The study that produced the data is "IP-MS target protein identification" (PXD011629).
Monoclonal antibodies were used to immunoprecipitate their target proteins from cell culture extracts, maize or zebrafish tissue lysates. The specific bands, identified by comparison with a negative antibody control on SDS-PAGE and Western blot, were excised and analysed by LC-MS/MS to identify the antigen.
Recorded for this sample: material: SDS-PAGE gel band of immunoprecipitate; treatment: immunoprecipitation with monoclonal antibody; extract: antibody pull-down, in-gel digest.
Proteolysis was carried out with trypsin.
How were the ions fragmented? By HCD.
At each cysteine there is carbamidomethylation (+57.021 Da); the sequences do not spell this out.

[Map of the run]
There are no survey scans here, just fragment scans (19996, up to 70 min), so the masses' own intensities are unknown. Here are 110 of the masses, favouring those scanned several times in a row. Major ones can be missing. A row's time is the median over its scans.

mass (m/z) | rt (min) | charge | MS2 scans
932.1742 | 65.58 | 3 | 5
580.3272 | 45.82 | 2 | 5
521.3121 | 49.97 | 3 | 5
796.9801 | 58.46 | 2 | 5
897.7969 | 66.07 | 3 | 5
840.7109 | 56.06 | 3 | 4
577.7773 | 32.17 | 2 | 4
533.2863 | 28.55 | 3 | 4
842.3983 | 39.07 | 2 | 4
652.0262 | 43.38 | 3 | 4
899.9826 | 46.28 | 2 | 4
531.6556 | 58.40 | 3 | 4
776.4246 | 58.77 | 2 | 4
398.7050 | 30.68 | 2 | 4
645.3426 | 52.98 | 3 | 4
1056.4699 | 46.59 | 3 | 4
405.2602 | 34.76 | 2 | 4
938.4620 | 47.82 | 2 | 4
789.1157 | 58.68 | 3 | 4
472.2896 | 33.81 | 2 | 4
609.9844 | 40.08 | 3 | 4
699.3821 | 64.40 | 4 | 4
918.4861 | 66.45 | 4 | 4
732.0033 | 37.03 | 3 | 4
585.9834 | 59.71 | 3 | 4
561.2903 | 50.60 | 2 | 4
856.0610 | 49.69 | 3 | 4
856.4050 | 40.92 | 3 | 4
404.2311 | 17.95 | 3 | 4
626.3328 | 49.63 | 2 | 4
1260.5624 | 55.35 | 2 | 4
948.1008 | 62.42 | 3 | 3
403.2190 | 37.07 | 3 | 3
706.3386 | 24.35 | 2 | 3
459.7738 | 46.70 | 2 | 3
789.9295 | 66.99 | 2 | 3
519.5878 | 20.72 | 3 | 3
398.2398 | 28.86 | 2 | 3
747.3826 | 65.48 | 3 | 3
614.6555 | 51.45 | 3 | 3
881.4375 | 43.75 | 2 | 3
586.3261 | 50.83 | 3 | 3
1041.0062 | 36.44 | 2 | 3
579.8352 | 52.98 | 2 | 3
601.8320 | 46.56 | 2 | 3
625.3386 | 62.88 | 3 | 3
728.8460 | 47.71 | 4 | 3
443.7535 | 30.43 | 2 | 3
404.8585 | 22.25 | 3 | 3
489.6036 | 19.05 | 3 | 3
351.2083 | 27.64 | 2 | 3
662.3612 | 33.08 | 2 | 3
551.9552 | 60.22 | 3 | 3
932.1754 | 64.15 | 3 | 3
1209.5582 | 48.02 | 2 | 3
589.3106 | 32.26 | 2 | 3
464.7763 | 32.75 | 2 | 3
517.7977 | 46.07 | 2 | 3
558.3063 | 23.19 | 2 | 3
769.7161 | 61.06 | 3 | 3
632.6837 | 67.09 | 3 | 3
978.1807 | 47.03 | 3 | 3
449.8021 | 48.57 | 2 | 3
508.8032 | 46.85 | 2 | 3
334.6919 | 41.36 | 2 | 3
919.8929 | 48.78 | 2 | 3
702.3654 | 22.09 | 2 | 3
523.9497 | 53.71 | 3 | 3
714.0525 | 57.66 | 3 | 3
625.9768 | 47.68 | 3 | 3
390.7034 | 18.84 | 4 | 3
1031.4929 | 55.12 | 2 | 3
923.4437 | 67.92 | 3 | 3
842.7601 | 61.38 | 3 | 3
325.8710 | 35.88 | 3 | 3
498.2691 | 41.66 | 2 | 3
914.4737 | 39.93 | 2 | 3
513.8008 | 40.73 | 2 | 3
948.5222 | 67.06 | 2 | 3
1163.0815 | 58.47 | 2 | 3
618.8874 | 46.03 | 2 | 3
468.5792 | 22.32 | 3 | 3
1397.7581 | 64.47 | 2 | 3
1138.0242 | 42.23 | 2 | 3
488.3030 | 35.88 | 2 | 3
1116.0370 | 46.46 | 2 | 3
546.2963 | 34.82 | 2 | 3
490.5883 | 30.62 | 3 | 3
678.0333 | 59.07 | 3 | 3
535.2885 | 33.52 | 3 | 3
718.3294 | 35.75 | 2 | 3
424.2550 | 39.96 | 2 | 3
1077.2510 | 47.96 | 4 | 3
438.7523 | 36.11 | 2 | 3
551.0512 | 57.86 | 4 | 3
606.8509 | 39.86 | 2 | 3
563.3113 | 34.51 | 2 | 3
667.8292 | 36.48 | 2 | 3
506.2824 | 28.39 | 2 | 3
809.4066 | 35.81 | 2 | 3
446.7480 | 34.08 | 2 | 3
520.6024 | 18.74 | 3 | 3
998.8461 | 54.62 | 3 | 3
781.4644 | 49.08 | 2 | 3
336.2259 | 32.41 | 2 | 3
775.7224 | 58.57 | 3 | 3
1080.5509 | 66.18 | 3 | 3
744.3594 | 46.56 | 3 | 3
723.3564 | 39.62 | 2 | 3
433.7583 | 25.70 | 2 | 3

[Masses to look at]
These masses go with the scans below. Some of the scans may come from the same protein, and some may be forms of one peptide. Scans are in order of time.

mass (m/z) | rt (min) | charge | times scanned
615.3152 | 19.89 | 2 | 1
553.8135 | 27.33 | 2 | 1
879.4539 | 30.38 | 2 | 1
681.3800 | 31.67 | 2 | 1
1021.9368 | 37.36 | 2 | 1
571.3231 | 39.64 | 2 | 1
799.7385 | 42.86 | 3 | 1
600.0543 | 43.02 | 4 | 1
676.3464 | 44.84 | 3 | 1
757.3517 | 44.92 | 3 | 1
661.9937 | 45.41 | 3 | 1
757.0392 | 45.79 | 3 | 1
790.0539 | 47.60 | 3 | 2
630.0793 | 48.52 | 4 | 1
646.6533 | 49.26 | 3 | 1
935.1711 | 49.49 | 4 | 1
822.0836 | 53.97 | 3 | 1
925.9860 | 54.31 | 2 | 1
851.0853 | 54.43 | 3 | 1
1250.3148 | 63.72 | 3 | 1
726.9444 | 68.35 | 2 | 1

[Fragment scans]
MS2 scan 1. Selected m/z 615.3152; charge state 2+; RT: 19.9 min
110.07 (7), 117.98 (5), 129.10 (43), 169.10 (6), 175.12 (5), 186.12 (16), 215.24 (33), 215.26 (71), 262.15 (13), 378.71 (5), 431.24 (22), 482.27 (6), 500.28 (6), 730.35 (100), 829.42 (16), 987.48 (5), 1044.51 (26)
Annotation: 175.12 [y1+]; 431.24 [y4+]; 730.35 [y7+]; 829.42 [y8+]; 987.48 [y10+]; 1044.51 [y11+]; 186.12 [b2+]; 500.28 [b6+]; 169.10 [b2-NH3+]; 482.27 [b6-H2O+]
Proposed peptide: GKGSAVPSDGQAR (confidence 99%)
Source protein: Single-stranded DNA-binding protein 3 (SSBP3, Q9BWW4, Homo sapiens)

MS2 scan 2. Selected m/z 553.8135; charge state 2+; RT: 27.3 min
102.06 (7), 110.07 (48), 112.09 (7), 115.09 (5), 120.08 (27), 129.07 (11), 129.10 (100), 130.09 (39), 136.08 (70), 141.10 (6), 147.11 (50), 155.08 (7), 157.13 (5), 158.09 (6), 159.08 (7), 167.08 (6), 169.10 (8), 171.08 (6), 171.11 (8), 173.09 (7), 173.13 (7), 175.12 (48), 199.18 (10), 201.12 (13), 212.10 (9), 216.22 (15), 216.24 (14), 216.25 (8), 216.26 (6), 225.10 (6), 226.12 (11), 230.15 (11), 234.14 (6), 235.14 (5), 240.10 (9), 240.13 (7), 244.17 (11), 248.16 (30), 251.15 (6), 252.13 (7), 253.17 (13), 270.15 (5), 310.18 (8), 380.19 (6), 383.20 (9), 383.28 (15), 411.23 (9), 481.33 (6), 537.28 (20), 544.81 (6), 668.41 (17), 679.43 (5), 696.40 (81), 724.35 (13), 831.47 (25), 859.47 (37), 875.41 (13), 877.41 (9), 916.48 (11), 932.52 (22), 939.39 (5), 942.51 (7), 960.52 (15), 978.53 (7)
Annotation: 147.11 [y1+]; 248.16 [y2+]; 411.23 [y3+]; 724.35 [y6+]; 383.28 [b3+]; 696.40 [b6+]; 859.47 [b7+]; 960.52 [b8+]; 129.10 [y1-H2O+]; 130.09 [y1-NH3+]; 230.15 [y2-H2O+]; 942.51 [b8-H2O+]; 199.18 [a2+]; 668.41 [a6+]; 831.47 [a7+]; 932.52 [a8+]; 544.81 [parent-H2O++]; 102.06 [immonium E]; 112.09 [immonium R-NH3]; 136.08 [immonium Y]
Proposed peptide: ILRPSEYTK (confidence 98%)
Source protein: Synaptotagmin-like protein 4 (SYTL4, Q96C24, Homo sapiens)

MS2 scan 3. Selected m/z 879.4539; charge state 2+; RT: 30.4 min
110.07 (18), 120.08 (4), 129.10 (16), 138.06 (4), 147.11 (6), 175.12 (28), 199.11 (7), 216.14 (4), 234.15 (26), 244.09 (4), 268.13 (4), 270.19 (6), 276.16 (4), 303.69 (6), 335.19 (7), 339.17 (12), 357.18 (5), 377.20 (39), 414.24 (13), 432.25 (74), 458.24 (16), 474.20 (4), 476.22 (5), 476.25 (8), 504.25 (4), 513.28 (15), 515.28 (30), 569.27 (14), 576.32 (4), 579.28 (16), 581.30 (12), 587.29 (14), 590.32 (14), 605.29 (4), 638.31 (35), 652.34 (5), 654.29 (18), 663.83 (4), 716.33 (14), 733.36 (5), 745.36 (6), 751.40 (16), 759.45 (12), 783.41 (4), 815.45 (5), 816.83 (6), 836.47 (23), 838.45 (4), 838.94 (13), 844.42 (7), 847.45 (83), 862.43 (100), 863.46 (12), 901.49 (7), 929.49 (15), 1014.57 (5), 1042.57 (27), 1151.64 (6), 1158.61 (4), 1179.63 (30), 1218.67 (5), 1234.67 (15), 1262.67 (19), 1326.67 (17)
Annotation: 147.11 [y1+]; 234.15 [y2+]; 335.19 [y3+]; 432.25 [y4+]; 579.28 [y5+]; 716.33 [y6+]; 270.19 [b2+]; 513.28 [b4+]; 733.36 [b6+]; 929.49 [b8+]; 1042.57 [b9+]; 1179.63 [b10+]; 590.32 [b10++]; 1326.67 [b11+]; 663.83 [b11++]; 129.10 [y1-H2O+]; 216.14 [y2-H2O+]; 414.24 [y4-H2O+]; 515.28 [y5-CH4SO+]; 652.34 [y6-CH4SO+]; 1262.67 [b11-CH4SO+]; 901.49 [a8+]; 1014.57 [a9+]; 1151.64 [a10+]; 847.45 [parent-CH4SO++]; 110.07 [immonium H]
Proposed peptide: LRNEYGPVLHM[Oxidation]PTSK (confidence 99%)
Source protein: Pleiotropic regulator 1 (PLRG1, O43660, Homo sapiens)

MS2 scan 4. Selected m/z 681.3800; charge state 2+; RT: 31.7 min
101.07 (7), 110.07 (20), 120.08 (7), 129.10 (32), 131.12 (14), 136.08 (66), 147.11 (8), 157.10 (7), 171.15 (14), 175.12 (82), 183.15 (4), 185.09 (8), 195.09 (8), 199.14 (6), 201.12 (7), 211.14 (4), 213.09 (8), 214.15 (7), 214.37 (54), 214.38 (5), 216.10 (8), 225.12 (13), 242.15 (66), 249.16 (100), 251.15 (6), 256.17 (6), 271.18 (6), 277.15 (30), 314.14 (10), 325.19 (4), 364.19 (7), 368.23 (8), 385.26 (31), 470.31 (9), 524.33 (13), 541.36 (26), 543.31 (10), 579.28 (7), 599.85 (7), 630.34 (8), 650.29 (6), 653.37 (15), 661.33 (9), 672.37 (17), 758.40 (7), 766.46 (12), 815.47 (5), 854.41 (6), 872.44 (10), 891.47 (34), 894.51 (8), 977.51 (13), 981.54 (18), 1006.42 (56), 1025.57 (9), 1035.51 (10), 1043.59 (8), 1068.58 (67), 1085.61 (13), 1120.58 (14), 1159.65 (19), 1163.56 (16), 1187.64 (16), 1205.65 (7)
Annotation: 175.12 [y1+]; 385.26 [y3+]; 541.36 [y4+]; 1085.61 [y9+]; 543.31 [y9++]; 599.85 [y10++]; 277.15 [b2+]; 364.19 [b3+]; 579.28 [b5+]; 977.51 [b8+]; 1187.64 [b10+]; 368.23 [y3-NH3+]; 524.33 [y4-NH3+]; 653.37 [y5-NH3+]; 766.46 [y6-NH3+]; 894.51 [y7-NH3+]; 981.54 [y8-NH3+]; 1068.58 [y9-NH3+]; 249.16 [a2+]; 1159.65 [a10+]; 672.37 [parent-H2O++]; 183.15 [int PI-CO]; 201.12 [int IS]; 211.14 [int PI]; 214.15 [int QI-CO]; 216.10 [int SQ]; 242.15 [int QI]; 101.07 [immonium Q]; 136.08 [immonium Y]
Proposed peptide: YISSQIERPIR (confidence 99%)
Source protein: U5 small nuclear ribonucleoprotein 200 kDa helicase (SNRNP200, O75643, Homo sapiens)

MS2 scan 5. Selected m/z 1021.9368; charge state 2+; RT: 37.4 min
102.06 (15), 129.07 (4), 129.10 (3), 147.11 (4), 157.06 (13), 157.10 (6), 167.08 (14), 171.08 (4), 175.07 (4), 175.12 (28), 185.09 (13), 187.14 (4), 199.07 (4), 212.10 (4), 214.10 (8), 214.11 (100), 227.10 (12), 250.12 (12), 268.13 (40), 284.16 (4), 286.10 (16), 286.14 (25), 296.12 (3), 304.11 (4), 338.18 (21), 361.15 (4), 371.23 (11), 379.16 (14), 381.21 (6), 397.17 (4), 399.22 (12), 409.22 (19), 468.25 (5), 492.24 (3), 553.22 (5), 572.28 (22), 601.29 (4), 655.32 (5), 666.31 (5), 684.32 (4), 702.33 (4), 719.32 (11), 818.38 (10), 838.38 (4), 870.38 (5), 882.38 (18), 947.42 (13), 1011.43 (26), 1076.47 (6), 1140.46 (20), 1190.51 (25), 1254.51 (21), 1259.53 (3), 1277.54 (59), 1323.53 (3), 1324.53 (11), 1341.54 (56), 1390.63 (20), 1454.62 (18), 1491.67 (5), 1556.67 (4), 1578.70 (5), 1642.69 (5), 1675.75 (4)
Annotation: 175.12 [y1+]; 338.18 [y2+]; 409.22 [y3+]; 572.28 [y4+]; 719.32 [y5+]; 882.38 [y6+]; 1011.43 [y7+]; 1140.46 [y8+]; 1254.51 [y9+]; 1341.54 [y10+]; 1454.62 [y11+]; 1642.69 [y13+]; 870.38 [y14++]; 175.07 [b2+]; 304.11 [b3+]; 702.33 [b7+]; 1324.53 [b12+]; 655.32 [y5-CH4SO+]; 818.38 [y6-CH4SO+]; 947.42 [y7-CH4SO+]; 1076.47 [y8-CH4SO+]; 1190.51 [y9-CH4SO+]; 1277.54 [y10-CH4SO+]; 1323.53 [y10-H2O+]; 1390.63 [y11-CH4SO+]; 1491.67 [y12-CH4SO+]; 1578.70 [y13-CH4SO+]; 838.38 [y14-CH4SO++]; 157.06 [b2-H2O+]; 286.10 [b3-H2O+]; 684.32 [b7-H2O+]; 268.13 [int PST-H2O]; 286.14 [int PST]; 399.22 [int PSTL]; 102.06 [immonium E]
Proposed peptide: SSEPSTLSNEEYM[Oxidation]YAYR (confidence 99%)
Source protein: DNA-binding protein RFX5 (RFX5, P48382, Homo sapiens)

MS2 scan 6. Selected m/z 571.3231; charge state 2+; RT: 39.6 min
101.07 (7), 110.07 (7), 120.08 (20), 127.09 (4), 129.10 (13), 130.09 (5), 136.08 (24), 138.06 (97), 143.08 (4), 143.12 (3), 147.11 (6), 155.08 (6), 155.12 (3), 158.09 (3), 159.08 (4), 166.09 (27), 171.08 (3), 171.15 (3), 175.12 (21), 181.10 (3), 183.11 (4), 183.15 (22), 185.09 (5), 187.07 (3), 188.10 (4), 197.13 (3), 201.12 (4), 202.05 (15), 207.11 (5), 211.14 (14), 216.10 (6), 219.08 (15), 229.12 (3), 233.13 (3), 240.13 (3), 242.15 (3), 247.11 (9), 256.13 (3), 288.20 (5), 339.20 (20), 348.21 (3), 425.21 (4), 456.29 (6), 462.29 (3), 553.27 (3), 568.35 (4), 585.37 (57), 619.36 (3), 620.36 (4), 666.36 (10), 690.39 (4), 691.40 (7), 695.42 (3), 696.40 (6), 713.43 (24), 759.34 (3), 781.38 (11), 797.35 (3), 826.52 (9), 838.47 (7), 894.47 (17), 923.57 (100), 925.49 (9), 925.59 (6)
Annotation: 175.12 [y1+]; 288.20 [y2+]; 585.37 [y5+]; 713.43 [y6+]; 826.52 [y7+]; 923.57 [y8+]; 462.29 [y8++]; 219.08 [b2+]; 158.09 [y1-NH3+]; 568.35 [y5-NH3+]; 695.42 [y6-H2O+]; 696.40 [y6-NH3+]; 348.21 [y6-H2O++]; 155.08 [b2-CH4SO+]; 339.20 [int PLQ]; 101.07 [immonium Q]
Proposed peptide: AM[Oxidation]PLQPSILR (confidence 99%)
Source protein: DNA polymerase delta subunit 2 (POLD2, P49005, Homo sapiens)

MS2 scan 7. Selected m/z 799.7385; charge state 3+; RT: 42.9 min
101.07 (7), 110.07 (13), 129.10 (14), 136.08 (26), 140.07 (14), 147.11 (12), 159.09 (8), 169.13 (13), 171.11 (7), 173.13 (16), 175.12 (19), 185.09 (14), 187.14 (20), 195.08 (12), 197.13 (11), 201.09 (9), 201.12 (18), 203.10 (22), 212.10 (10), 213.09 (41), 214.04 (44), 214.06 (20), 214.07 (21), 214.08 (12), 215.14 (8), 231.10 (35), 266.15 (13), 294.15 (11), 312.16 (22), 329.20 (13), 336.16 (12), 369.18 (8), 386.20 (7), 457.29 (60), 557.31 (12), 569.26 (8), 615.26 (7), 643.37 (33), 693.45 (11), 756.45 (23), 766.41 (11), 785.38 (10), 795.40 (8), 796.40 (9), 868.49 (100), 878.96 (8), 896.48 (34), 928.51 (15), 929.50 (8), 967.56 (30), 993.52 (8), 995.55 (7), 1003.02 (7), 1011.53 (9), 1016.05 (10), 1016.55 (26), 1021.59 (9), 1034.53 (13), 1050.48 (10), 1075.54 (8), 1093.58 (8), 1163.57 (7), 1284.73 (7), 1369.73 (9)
Annotation: 147.11 [y1+]; 457.29 [y4+]; 643.37 [y5+]; 756.45 [y6+]; 928.51 [y8+]; 1075.54 [y9+]; 785.38 [y13++]; 1034.53 [y18++]; 231.10 [b2+]; 1093.58 [b10+]; 129.10 [y1-H2O+]; 213.09 [b2-H2O+]; 312.16 [b3-H2O+]; 369.18 [b4-H2O+]; 203.10 [a2+]; 386.20 [int TVGQ]; 101.07 [immonium Q]; 110.07 [immonium H]; 159.09 [immonium W]
Proposed peptide: ETVGQSLLHQTQM[Oxidation]GDIWPGRK (confidence 99%)
Source protein: Synaptotagmin-like protein 4 (SYTL4, Q96C24, Homo sapiens)

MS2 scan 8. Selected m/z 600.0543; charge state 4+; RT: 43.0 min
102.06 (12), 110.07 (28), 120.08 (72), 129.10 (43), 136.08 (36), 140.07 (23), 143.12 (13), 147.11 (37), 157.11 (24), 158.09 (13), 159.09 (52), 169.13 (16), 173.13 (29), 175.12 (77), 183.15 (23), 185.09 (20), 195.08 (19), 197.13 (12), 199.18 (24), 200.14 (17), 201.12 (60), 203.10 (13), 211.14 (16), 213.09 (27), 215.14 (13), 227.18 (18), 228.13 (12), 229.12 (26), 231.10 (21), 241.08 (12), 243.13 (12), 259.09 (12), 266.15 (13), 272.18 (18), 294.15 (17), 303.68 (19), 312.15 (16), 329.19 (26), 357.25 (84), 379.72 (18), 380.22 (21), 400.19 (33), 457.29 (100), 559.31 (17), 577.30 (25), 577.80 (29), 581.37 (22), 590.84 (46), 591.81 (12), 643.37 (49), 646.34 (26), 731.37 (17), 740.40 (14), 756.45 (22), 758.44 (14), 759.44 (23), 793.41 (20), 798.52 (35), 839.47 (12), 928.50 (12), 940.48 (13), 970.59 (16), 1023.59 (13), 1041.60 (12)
Same neutral mass as scan 7, at another charge and at about the same time. The peaks in common include that scan's b2+, y1+, y4+, y5+, y6+ and y8+.
Annotation: 147.11 [y1+]; 457.29 [y4+]; 643.37 [y5+]; 756.45 [y6+]; 928.50 [y8+]; 231.10 [b2+]; 129.10 [y1-H2O+]; 213.09 [b2-H2O+]; 312.15 [b3-H2O+]; 102.06 [a1+]; 203.10 [a2+]; 110.07 [immonium H]; 159.09 [immonium W]
Proposed peptide: ETVGQSLLHQTQM[Oxidation]GDIWPGRK (confidence 90%)
Source protein: Synaptotagmin-like protein 4 (SYTL4, Q96C24, Homo sapiens)

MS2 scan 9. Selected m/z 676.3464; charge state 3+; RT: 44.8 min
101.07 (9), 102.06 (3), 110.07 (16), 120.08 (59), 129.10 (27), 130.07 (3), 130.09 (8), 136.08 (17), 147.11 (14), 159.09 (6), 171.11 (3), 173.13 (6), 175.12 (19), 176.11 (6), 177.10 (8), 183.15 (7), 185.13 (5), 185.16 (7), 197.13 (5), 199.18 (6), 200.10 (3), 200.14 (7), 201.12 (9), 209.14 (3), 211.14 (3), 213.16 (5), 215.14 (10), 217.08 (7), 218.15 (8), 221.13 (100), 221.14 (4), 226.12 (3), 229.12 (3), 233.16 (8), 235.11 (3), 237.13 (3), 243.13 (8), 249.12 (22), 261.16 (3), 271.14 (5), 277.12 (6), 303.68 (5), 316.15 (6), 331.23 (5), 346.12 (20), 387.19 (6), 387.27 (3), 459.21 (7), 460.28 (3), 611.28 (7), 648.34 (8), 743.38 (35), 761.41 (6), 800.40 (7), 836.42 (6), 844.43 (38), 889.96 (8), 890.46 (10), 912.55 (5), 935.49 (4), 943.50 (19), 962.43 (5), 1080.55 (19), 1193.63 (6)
Annotation: 175.12 [y1+]; 743.38 [y7+]; 844.43 [y8+]; 943.50 [y9+]; 1080.55 [y10+]; 1193.63 [y11+]; 889.96 [y17++]; 249.12 [b2+]; 221.13 [a2+]; 173.13 [int VT-CO]; 185.13 [int LA]; 200.10 [int AQ]; 201.12 [int VT]; 209.14 [int HV-CO]; 229.12 [int DL]; 235.11 [int FS]; 237.13 [int HV]; 271.14 [int AAQ]; 316.15 [int SDL]; 387.19 [int SDLA]; 101.07 [immonium Q]; 110.07 [immonium H]; 120.08 [immonium F]; 890.46 [y17++ 13C]
Proposed peptide: TFSDLAAQLHVTPGSAQQR (confidence 90%)
Source protein: Isoform 3 of Bcl-2-like protein 2 (BCL2L2, Q92843-2, Homo sapiens) (or a close relative)

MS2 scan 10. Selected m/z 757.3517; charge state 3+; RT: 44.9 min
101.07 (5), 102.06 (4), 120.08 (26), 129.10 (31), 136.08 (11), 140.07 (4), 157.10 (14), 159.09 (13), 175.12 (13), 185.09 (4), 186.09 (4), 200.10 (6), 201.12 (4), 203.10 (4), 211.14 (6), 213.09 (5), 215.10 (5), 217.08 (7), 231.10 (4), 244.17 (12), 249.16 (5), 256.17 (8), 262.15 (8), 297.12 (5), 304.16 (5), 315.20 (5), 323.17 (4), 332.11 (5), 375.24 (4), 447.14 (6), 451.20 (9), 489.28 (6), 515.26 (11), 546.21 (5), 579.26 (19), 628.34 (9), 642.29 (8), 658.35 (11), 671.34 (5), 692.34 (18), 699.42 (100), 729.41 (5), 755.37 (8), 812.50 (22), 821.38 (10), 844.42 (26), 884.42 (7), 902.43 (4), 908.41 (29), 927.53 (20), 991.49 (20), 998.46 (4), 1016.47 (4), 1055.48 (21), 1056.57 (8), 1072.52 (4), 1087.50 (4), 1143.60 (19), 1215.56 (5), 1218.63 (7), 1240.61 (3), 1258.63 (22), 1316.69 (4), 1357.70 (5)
Annotation: 175.12 [y1+]; 304.16 [y2+]; 451.20 [y3+]; 579.26 [y4+]; 692.34 [y5+]; 821.38 [y6+]; 908.41 [y7+]; 1055.48 [y8+]; 231.10 [b2+]; 902.43 [b7+]; 1016.47 [b8+]; 1087.50 [b9+]; 1215.56 [b10+]; 515.26 [y4-CH4SO+]; 628.34 [y5-CH4SO+]; 844.42 [y7-CH4SO+]; 991.49 [y8-CH4SO+]; 213.09 [b2-H2O+]; 642.29 [b5-H2O+]; 755.37 [b6-H2O+]; 884.42 [b7-H2O+]; 998.46 [b8-H2O+]; 102.06 [a1+]; 203.10 [a2+]; 101.07 [immonium Q]; 120.08 [immonium F]; 159.09 [immonium W]
Proposed peptide: ETWKDLENAQFSEIQM[Oxidation]ER (confidence 99%)
Source protein: Thiol S-methyltransferase TMT1B (TMT1B, Q6UX53, Homo sapiens)

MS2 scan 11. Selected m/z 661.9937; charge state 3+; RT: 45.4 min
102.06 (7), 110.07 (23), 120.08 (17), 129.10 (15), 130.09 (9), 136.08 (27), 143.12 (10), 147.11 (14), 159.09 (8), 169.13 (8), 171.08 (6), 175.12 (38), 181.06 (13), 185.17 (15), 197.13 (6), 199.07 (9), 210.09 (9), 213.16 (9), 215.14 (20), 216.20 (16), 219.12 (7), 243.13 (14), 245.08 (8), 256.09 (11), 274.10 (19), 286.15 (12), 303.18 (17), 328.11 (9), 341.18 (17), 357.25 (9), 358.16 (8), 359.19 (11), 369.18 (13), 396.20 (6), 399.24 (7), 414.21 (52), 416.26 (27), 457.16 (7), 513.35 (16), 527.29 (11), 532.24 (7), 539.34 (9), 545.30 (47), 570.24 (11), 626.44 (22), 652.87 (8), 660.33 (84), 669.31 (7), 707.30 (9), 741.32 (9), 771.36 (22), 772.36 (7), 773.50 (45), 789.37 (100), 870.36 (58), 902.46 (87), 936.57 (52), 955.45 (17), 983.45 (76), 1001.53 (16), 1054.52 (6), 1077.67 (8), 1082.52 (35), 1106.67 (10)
Annotation: 175.12 [y1+]; 303.18 [y2+]; 416.26 [y3+]; 545.30 [y4+]; 660.33 [y5+]; 789.37 [y6+]; 902.46 [y7+]; 1001.53 [y8+]; 414.21 [b3+]; 741.32 [b6+]; 870.36 [b7+]; 983.45 [b8+]; 1082.52 [b9+]; 286.15 [y2-NH3+]; 399.24 [y3-NH3+]; 527.29 [y4-H2O+]; 771.36 [y6-H2O+]; 396.20 [b3-H2O+]; 955.45 [a8+]; 1054.52 [a9+]; 185.17 [int LV-CO]; 213.16 [int LV]; 215.14 [int EL-CO]; 243.13 [int EL]; 245.08 [int DE]; 328.11 [int PDD]; 358.16 [int DEL]; 457.16 [int PDDE]; 570.24 [int PDDEL]; 669.31 [int PDDELV]; 102.06 [immonium E]; 110.07 [immonium H]; 136.08 [immonium Y]
Proposed peptide: YIHPDDELVLEDELQR (confidence 99%)
Source protein: DNA polymerase delta subunit 2 (POLD2, P49005, Homo sapiens)

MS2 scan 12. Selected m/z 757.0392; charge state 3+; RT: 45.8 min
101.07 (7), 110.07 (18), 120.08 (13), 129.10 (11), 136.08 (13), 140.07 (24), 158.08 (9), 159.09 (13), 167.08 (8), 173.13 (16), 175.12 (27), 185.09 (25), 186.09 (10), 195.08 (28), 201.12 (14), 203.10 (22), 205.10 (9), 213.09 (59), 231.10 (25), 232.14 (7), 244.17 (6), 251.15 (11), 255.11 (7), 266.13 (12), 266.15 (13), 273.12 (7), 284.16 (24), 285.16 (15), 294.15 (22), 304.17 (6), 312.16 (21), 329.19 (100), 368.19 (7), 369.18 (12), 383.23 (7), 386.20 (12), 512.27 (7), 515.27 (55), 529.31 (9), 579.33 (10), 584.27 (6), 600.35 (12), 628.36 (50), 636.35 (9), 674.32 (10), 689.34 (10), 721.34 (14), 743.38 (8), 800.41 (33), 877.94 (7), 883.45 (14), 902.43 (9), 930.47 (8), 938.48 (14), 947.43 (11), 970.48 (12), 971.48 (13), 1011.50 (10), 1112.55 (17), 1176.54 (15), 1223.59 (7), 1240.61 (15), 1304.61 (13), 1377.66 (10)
Relative to scan 8, the neutral mass is about 128.09 Da lighter. Recurring here: scan 8's b2+. Moved by the same mass: that scan's y4+ to 329.19 (y3+ here), y5+ to 515.27 (y4+ here), y6+ to 628.36 (y5+ here), y8+ to 800.41 (y7+ here).
Annotation: 175.12 [y1+]; 232.14 [y2+]; 329.19 [y3+]; 515.27 [y4+]; 628.36 [y5+]; 743.38 [y6+]; 800.41 [y7+]; 947.43 [y8+]; 1176.54 [y10+]; 1304.61 [y11+]; 721.34 [y12++]; 970.48 [y17++]; 231.10 [b2+]; 883.45 [y8-CH4SO+]; 1112.55 [y10-CH4SO+]; 1240.61 [y11-CH4SO+]; 1377.66 [y12-CH4SO+]; 689.34 [y12-CH4SO++]; 938.48 [y17-CH4SO++]; 1011.50 [y18-NH3++]; 213.09 [b2-H2O+]; 312.16 [b3-H2O+]; 369.18 [b4-H2O+]; 584.27 [b6-H2O+]; 203.10 [a2+]; 173.13 [int TV-CO]; 186.09 [int GQ]; 201.12 [int TV]; 251.15 [int LH]; 255.11 [int GQS-H2O]; 266.13 [int HQ]; 273.12 [int GQS]; 285.16 [int VGQ]; 386.20 [int TVGQ]; 101.07 [immonium Q]; 110.07 [immonium H]; 159.09 [immonium W]
Proposed peptide: ETVGQSLLHQTQM[Oxidation]GDIWPGR (confidence 99%)
Source protein: Synaptotagmin-like protein 4 (SYTL4, Q96C24, Homo sapiens)

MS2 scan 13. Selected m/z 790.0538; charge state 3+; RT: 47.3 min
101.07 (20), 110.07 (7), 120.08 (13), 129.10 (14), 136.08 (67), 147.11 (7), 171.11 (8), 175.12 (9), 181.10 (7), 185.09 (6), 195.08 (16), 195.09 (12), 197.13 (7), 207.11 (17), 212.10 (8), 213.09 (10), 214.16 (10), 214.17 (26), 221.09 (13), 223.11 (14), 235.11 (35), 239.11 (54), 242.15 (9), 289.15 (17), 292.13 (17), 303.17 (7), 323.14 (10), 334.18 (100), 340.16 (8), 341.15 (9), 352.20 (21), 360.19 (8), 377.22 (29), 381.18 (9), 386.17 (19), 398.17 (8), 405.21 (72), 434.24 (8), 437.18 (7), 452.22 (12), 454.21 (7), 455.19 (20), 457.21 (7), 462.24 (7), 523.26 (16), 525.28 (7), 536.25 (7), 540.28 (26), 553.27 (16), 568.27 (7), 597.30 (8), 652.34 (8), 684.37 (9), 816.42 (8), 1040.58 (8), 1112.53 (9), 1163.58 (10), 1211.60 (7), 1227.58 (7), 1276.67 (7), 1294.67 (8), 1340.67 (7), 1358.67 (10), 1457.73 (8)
Annotation: 147.11 [y1+]; 1112.53 [y9+]; 1211.60 [y10+]; 1358.67 [y11+]; 1457.73 [y12+]; 129.10 [y1-H2O+]; 597.30 [y10-H2O++]; 1294.67 [y11-CH4SO+]; 1340.67 [y11-H2O+]; 213.09 [b2-H2O+]; 341.15 [b3-H2O+]; 101.07 [immonium Q]; 120.08 [immonium F]
Proposed peptide: ETQPGGQNVVFVDEGEM[Oxidation]IFKK (confidence 90%)
Source protein: Synaptotagmin-like protein 4 (SYTL4, Q96C24, Homo sapiens)

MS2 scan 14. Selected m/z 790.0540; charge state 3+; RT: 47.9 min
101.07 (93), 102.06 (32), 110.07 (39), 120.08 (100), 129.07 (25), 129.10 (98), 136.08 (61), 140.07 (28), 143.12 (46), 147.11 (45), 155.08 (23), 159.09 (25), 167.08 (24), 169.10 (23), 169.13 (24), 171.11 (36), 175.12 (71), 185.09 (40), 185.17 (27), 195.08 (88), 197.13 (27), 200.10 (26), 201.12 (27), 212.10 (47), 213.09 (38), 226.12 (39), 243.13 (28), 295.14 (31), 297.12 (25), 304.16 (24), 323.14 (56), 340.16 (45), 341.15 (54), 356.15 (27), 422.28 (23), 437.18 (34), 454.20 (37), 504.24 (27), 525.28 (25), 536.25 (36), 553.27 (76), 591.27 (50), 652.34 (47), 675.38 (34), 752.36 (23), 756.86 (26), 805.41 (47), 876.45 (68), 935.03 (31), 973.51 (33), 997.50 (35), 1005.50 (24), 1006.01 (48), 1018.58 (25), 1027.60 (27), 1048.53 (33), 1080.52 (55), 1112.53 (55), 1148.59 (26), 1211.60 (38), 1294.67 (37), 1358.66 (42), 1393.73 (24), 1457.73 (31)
Same precursor as scan 13. The peaks in common include scan 13's y1+, y9+, y10+, y11+ and y12+.
Annotation: 147.11 [y1+]; 422.28 [y3+]; 997.50 [y8+]; 1112.53 [y9+]; 1211.60 [y10+]; 1358.66 [y11+]; 1457.73 [y12+]; 1005.50 [y18++]; 129.10 [y1-H2O+]; 1048.53 [y9-CH4SO+]; 1294.67 [y11-CH4SO+]; 1393.73 [y12-CH4SO+]; 973.51 [y18-CH4SO++]; 213.09 [b2-H2O+]; 341.15 [b3-H2O+]; 102.06 [a1+]; 212.10 [int PGG]; 340.16 [int QPGG]; 454.20 [int PGGQN]; 553.27 [int PGGQNV]; 101.07 [immonium Q]; 120.08 [immonium F]; 1006.01 [y18++ 13C]
Proposed peptide: ETQPGGQNVVFVDEGEM[Oxidation]IFKK (confidence 90%)
Source protein: Synaptotagmin-like protein 4 (SYTL4, Q96C24, Homo sapiens)

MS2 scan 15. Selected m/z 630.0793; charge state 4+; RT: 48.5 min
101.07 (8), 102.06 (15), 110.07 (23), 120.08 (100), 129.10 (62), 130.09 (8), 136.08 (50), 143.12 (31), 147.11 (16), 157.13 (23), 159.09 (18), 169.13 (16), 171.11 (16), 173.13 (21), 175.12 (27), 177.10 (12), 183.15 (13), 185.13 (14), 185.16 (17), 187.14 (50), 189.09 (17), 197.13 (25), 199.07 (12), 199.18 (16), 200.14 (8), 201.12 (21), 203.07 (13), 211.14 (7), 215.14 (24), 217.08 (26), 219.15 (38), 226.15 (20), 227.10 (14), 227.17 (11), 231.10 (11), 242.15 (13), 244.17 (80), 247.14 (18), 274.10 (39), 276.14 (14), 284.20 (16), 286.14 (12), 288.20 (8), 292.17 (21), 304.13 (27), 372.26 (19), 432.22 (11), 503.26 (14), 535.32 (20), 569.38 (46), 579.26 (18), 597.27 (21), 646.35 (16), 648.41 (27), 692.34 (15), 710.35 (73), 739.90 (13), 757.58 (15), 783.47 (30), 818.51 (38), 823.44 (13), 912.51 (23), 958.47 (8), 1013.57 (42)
Annotation: 147.11 [y1+]; 244.17 [y2+]; 372.26 [y3+]; 535.32 [y4+]; 648.41 [y5+]; 818.51 [y7+]; 739.90 [y13++]; 276.14 [b2+]; 597.27 [b5+]; 710.35 [b6+]; 823.44 [b7+]; 129.10 [y1-H2O+]; 130.09 [y1-NH3+]; 226.15 [y2-H2O+]; 579.26 [b5-H2O+]; 646.35 [b6-CH4SO+]; 692.34 [b6-H2O+]; 274.10 [int SEG]; 284.20 [int GII]; 286.14 [int GID]; 102.06 [immonium E]; 136.08 [immonium Y]
Proposed peptide: M[Oxidation]KGYTLLSEGIDEM[Oxidation]VGIIYKPK (confidence 99%)
Source protein: U5 small nuclear ribonucleoprotein 200 kDa helicase (SNRNP200, O75643, Homo sapiens)

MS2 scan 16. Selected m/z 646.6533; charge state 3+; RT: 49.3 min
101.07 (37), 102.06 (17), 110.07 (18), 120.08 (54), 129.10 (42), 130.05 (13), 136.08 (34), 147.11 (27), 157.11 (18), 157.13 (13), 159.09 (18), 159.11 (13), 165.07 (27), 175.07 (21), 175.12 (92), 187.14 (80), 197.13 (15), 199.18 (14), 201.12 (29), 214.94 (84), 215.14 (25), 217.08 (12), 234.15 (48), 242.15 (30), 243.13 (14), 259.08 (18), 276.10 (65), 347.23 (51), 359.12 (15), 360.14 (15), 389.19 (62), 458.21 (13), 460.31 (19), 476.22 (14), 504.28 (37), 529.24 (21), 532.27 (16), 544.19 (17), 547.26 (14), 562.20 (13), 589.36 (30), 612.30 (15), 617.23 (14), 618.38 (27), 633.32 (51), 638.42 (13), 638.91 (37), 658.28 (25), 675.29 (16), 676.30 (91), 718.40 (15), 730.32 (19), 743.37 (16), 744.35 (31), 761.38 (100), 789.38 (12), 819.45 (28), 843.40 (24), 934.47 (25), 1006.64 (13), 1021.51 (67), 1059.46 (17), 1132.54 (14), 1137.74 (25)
Annotation: 147.11 [y1+]; 234.15 [y2+]; 347.23 [y3+]; 460.31 [y4+]; 589.36 [y5+]; 718.40 [y6+]; 819.45 [y7+]; 934.47 [y8+]; 1021.51 [y9+]; 276.10 [b2+]; 389.19 [b3+]; 476.22 [b4+]; 547.26 [b5+]; 676.30 [b6+]; 789.38 [b7+]; 129.10 [y1-H2O+]; 1132.54 [y10-NH3+]; 259.08 [b2-NH3+]; 458.21 [b4-H2O+]; 529.24 [b5-H2O+]; 612.30 [b6-CH4SO+]; 658.28 [b6-H2O+]; 360.14 [int TEE]; 101.07 [immonium Q]; 102.06 [immonium E]
Proposed peptide: M[Oxidation]QLSAELQSDTEEILSK (confidence 99%)
Source protein: U5 small nuclear ribonucleoprotein 200 kDa helicase (SNRNP200, O75643, Homo sapiens)

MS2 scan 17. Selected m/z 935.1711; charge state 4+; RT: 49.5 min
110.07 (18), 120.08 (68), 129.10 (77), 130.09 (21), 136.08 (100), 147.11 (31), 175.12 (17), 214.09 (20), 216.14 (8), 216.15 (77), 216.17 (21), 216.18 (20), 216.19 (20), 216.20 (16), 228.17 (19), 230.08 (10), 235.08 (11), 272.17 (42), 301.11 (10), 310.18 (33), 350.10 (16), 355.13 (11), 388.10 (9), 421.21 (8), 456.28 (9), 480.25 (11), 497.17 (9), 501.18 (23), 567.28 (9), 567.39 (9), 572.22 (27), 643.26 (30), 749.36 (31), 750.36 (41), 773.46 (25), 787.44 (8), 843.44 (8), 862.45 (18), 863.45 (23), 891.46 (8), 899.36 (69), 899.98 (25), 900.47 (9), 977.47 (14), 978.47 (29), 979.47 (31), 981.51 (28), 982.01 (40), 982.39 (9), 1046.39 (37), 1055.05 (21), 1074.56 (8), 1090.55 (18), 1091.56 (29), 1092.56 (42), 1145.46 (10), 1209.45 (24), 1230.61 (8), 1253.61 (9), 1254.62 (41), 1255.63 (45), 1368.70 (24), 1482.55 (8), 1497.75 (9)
Annotation: 147.11 [y1+]; 310.18 [y2+]; 567.28 [y4+]; 899.36 [y7+]; 1046.39 [y8+]; 1209.45 [y9+]; 1482.55 [y12+]; 228.17 [b2+]; 456.28 [b4+]; 773.46 [b7+]; 843.44 [b16++]; 899.98 [b17++]; 981.51 [b18++]; 1055.05 [b19++]; 129.10 [y1-H2O+]; 130.09 [y1-NH3+]; 421.21 [y3-H2O+]; 982.39 [y8-CH4SO+]; 1145.46 [y9-CH4SO+]; 891.46 [b17-NH3++]; 350.10 [int M[Oxidation]SD]; 497.17 [int FM[Oxidation]SD]; 110.07 [immonium H]; 120.08 [immonium F]; 136.08 [immonium Y]; 982.01 [b18++ 13C]
Proposed peptide: VKLDFVAPATGAHNYTLYFM[Oxidation]SDAYM[Oxidation]GCDQEYK (confidence 90%)
Source protein: U5 small nuclear ribonucleoprotein 200 kDa helicase (SNRNP200, O75643, Homo sapiens)
Apparently also in the isolation window: GNEAELYIDIGAYGEPR, charge 2, m/z 933.95; its peaks: 175.12 [y1+]; 272.17 [y2+]; 301.11 [b3+]; 749.36 [y7+]; 862.45 [y8+]; 977.47 [y9+]; 1090.55 [y10+]; 1253.61 [y11+]

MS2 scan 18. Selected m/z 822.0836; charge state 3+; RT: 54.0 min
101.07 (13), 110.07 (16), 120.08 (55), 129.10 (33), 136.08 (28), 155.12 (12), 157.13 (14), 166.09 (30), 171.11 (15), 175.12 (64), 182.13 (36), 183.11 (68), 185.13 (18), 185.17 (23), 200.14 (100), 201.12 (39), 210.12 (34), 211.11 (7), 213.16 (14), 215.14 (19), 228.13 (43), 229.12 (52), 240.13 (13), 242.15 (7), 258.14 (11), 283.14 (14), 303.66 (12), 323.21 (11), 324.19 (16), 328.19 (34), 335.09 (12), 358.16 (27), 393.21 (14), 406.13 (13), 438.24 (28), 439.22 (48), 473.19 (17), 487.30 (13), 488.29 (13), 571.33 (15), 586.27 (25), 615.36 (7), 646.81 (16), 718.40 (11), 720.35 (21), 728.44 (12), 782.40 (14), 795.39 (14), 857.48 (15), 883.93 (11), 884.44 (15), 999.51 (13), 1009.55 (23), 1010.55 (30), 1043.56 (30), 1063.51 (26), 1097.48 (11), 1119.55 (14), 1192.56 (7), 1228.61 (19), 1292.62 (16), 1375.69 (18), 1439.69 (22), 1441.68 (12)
Annotation: 175.12 [y1+]; 488.29 [y4+]; 782.40 [y6+]; 1063.51 [y9+]; 1292.62 [y11+]; 646.81 [y11++]; 1439.69 [y12+]; 720.35 [y12++]; 883.93 [y15++]; 228.13 [b2+]; 571.33 [y5-CH4SO+]; 718.40 [y6-CH4SO+]; 999.51 [y9-CH4SO+]; 1375.69 [y12-CH4SO+]; 210.12 [b2-H2O+]; 211.11 [b2-NH3+]; 323.21 [b3-H2O+]; 324.19 [b3-NH3+]; 438.24 [b4-H2O+]; 439.22 [b4-NH3+]; 795.39 [b7-H2O+]; 101.07 [a1+]; 200.14 [a2+]; 185.17 [int VL-CO]; 201.12 [int LD-CO]; 213.16 [int VL]; 229.12 [int LD]; 328.19 [int VLD]; 358.16 [int DLE]; 473.19 [int DLED]; 110.07 [immonium H]; 120.08 [immonium F]; 884.44 [y15++ 13C]
Proposed peptide: QVLDLEDLVFTQGSHFM[Oxidation]ANKR (confidence 90%)
Source protein: U5 small nuclear ribonucleoprotein 200 kDa helicase (SNRNP200, O75643, Homo sapiens)
Apparently also in the isolation window: ALESSLWELQALQR, charge 2, m/z 822.44; its peaks: 185.13 [b2+]; 487.30 [y4+]; 615.36 [y5+]; 728.44 [y6+]; 857.48 [y7+]; 1043.56 [y8+]; 1228.61 [b11+]

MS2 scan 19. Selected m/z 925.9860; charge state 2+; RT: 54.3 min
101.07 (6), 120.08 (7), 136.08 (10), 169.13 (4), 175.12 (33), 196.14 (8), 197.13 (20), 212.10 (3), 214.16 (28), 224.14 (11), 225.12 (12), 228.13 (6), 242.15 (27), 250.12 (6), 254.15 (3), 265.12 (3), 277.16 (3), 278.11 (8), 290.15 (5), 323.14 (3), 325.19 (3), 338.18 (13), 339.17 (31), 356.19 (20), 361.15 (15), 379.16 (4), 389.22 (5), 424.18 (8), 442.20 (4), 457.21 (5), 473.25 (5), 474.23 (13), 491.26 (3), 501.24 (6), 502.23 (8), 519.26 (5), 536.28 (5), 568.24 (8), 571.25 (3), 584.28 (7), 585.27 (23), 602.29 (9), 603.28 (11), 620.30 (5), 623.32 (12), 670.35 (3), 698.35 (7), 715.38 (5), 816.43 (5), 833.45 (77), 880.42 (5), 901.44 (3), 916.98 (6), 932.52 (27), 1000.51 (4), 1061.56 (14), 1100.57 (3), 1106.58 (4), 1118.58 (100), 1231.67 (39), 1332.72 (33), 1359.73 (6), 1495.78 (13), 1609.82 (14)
Annotation: 175.12 [y1+]; 290.15 [y2+]; 389.22 [y3+]; 536.28 [y4+]; 623.32 [y5+]; 833.45 [y7+]; 932.52 [y8+]; 1061.56 [y9+]; 1118.58 [y10+]; 1231.67 [y11+]; 1332.72 [y12+]; 1495.78 [y13+]; 1609.82 [y14+]; 242.15 [b2+]; 356.19 [b3+]; 519.26 [b4+]; 620.30 [b5+]; 816.43 [y7-NH3+]; 1100.57 [y10-H2O+]; 224.14 [b2-H2O+]; 225.12 [b2-NH3+]; 338.18 [b3-H2O+]; 339.17 [b3-NH3+]; 501.24 [b4-H2O+]; 502.23 [b4-NH3+]; 602.29 [b5-H2O+]; 603.28 [b5-NH3+]; 715.38 [b6-H2O+]; 901.44 [b8-H2O+]; 1000.51 [b9-H2O+]; 101.07 [a1+]; 214.16 [a2+]; 491.26 [a4+]; 916.98 [parent-H2O++]; 169.13 [int VP-CO]; 197.13 [int VP]; 228.13 [int LN]; 250.12 [int NY-CO]; 265.12 [int YT]; 278.11 [int NY]; 361.15 [int NYT-H2O]; 379.16 [int NYT]; 120.08 [immonium F]; 136.08 [immonium Y]
Proposed peptide: QLNYTIGEVPISFVDR (confidence 99%)
Source protein: Dolichol-phosphate mannosyltransferase subunit 1 (DPM1, O60762, Homo sapiens)

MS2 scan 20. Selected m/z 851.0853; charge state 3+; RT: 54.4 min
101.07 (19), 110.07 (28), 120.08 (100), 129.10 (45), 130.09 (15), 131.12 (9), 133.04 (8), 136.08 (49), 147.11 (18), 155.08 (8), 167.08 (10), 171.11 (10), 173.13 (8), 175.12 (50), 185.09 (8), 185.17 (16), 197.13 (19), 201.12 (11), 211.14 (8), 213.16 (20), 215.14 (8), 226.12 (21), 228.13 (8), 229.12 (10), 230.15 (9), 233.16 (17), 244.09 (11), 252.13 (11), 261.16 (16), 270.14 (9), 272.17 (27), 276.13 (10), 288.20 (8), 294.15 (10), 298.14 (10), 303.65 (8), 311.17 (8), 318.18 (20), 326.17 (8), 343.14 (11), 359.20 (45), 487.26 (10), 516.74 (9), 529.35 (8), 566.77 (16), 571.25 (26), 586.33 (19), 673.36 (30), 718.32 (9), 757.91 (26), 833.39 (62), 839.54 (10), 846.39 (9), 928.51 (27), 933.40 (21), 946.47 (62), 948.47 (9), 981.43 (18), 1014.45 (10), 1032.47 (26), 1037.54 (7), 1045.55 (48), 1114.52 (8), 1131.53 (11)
Annotation: 175.12 [y1+]; 272.17 [y2+]; 359.20 [y3+]; 487.26 [y4+]; 586.33 [y5+]; 673.36 [y6+]; 833.39 [y7+]; 946.47 [y8+]; 1045.55 [y9+]; 933.40 [b9+]; 1032.47 [b10+]; 1131.53 [b11+]; 1014.45 [b10-H2O+]; 1114.52 [b11-NH3+]; 101.07 [a1+]; 244.09 [int ADG]; 133.04 [immonium C(cam)]
Proposed peptide: QLADGSM[Oxidation]DVVVCTLVLCSVQSPR at M+1 (confidence 99%)
Source protein: Thiol S-methyltransferase TMT1B (TMT1B, Q6UX53, Homo sapiens)

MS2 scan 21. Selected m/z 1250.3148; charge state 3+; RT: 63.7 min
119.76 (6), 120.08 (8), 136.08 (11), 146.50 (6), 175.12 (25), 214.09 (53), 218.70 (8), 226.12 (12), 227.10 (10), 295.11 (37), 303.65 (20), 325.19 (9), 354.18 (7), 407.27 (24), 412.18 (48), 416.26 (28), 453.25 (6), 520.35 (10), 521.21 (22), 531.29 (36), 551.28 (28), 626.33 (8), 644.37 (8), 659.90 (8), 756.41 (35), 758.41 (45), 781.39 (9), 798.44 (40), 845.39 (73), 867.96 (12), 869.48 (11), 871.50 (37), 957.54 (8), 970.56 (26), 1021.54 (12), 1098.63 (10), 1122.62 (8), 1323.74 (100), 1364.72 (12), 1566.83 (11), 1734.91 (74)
Annotation: 175.12 [y1+]; 416.26 [y3+]; 531.29 [y4+]; 644.37 [y5+]; 758.41 [y6+]; 871.50 [y7+]; 970.56 [y8+]; 1098.63 [y9+]; 1323.74 [y11+]; 1566.83 [y14+]; 1734.91 [y16+]; 867.96 [y16++]; 295.11 [b2+]; 521.21 [b4+]; 845.39 [b7+]; 1364.72 [b12+]; 781.39 [b7-CH4SO+]; 226.12 [int PQ]; 227.10 [int PE]; 325.19 [int PNL]; 354.18 [int PQQ]; 407.27 [int PPLV]; 412.18 [int ADPQ]; 453.25 [int PQQV]; 520.35 [int PPLVL]; 551.28 [int PEPNL]; 120.08 [immonium F]; 136.08 [immonium Y]
Proposed peptide: FM[Oxidation]PEPNLPPLVLYDATSLPAGADPQQVINIDQIR (confidence 90%)
Source protein: Glutamyl-tRNA(Gln) amidotransferase subunit B, mitochondrial (GATB, O75879, Homo sapiens)

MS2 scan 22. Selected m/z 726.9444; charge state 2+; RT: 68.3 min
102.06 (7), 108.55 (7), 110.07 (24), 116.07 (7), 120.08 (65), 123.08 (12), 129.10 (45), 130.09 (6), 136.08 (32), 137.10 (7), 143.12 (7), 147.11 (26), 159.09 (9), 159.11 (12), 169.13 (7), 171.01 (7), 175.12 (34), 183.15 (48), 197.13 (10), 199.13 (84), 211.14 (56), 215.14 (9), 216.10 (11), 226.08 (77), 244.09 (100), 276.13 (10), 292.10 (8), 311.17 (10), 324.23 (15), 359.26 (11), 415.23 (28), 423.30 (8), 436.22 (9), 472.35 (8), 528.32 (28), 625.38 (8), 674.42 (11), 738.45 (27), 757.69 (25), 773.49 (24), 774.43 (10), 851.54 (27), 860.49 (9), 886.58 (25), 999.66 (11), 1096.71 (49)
Annotation: 147.11 [y1+]; 359.26 [y3+]; 472.35 [y4+]; 674.42 [y5+]; 773.49 [y6+]; 886.58 [y7+]; 999.66 [y8+]; 1096.71 [y9+]; 244.09 [b2+]; 129.10 [y1-H2O+]; 130.09 [y1-NH3+]; 226.08 [b2-H2O+]; 436.22 [b4-H2O+]; 102.06 [a1+]; 216.10 [a2+]; 324.23 [int LPL]; 415.23 [int IVW[Oxidation]]; 423.30 [int PLIV]; 528.32 [int LIVW[Oxidation]]; 738.45 [int PLIVW[Oxidation]L]; 159.09 [immonium W]
Proposed peptide: ENLPLIVW[Oxidation]LLVK (confidence 90%)
Source protein: Dolichol-phosphate mannosyltransferase subunit 1 (DPM1, O60762, Homo sapiens)

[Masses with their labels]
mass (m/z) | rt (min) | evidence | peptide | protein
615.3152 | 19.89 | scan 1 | GKGSAVPSDGQAR | SSBP3
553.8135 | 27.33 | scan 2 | ILRPSEYTK | SYTL4
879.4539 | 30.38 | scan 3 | LRNEYGPVLHM[Oxidation]PTSK | PLRG1
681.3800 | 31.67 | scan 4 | YISSQIERPIR | SNRNP200
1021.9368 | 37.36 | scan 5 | SSEPSTLSNEEYM[Oxidation]YAYR | RFX5
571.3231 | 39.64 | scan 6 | AM[Oxidation]PLQPSILR | POLD2
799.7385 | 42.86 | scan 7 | ETVGQSLLHQTQM[Oxidation]GDIWPGRK | SYTL4
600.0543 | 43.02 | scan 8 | ETVGQSLLHQTQM[Oxidation]GDIWPGRK | SYTL4
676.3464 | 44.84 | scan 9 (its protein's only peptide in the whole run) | TFSDLAAQLHVTPGSAQQR | BCL2L2 (or a close relative) (rests on one peptide)
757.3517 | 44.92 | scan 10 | ETWKDLENAQFSEIQM[Oxidation]ER | TMT1B
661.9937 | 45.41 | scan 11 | YIHPDDELVLEDELQR | POLD2
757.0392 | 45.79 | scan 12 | ETVGQSLLHQTQM[Oxidation]GDIWPGR | SYTL4
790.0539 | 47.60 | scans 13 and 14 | ETQPGGQNVVFVDEGEM[Oxidation]IFKK | SYTL4
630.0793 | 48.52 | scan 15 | M[Oxidation]KGYTLLSEGIDEM[Oxidation]VGIIYKPK | SNRNP200
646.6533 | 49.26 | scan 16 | M[Oxidation]QLSAELQSDTEEILSK | SNRNP200
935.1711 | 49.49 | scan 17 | VKLDFVAPATGAHNYTLYFM[Oxidation]SDAYM[Oxidation]GCDQEYK | SNRNP200
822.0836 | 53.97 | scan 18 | QVLDLEDLVFTQGSHFM[Oxidation]ANKR | SNRNP200
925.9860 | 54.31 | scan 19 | QLNYTIGEVPISFVDR | DPM1
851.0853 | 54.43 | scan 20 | QLADGSM[Oxidation]DVVVCTLVLCSVQSPR at M+1 | TMT1B
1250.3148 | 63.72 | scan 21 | FM[Oxidation]PEPNLPPLVLYDATSLPAGADPQQVINIDQIR | GATB
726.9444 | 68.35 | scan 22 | ENLPLIVW[Oxidation]LLVK | DPM1

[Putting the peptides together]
- Scans 2, 7, 8, 12, 13 and 14: 4 peptides of Synaptotagmin-like protein 4 (SYTL4, Q96C24, Homo sapiens). These scans cover residues 150-170, 240-260 and 265-273 of its 671 residues.
- Scans 4, 15, 16, 17 and 18: 5 peptides of U5 small nuclear ribonucleoprotein 200 kDa helicase (SNRNP200, O75643, Homo sapiens). These scans cover residues 84-105, 407-427, 1476-1486, 1902-1918 and 2090-2121 of its 2136 residues.
- Scans 6 and 11: 2 peptides of DNA polymerase delta subunit 2 (POLD2, P49005, Homo sapiens). These scans cover residues 100-109 and 126-141 of its 469 residues.
- Scans 10 and 20: 2 peptides of Thiol S-methyltransferase TMT1B (TMT1B, Q6UX53, Homo sapiens). These scans cover residues 132-154 and 207-224 of its 244 residues.
- Scans 19 and 22: 2 peptides of Dolichol-phosphate mannosyltransferase subunit 1 (DPM1, O60762, Homo sapiens). These scans cover residues 38-49 and 219-234 of its 260 residues.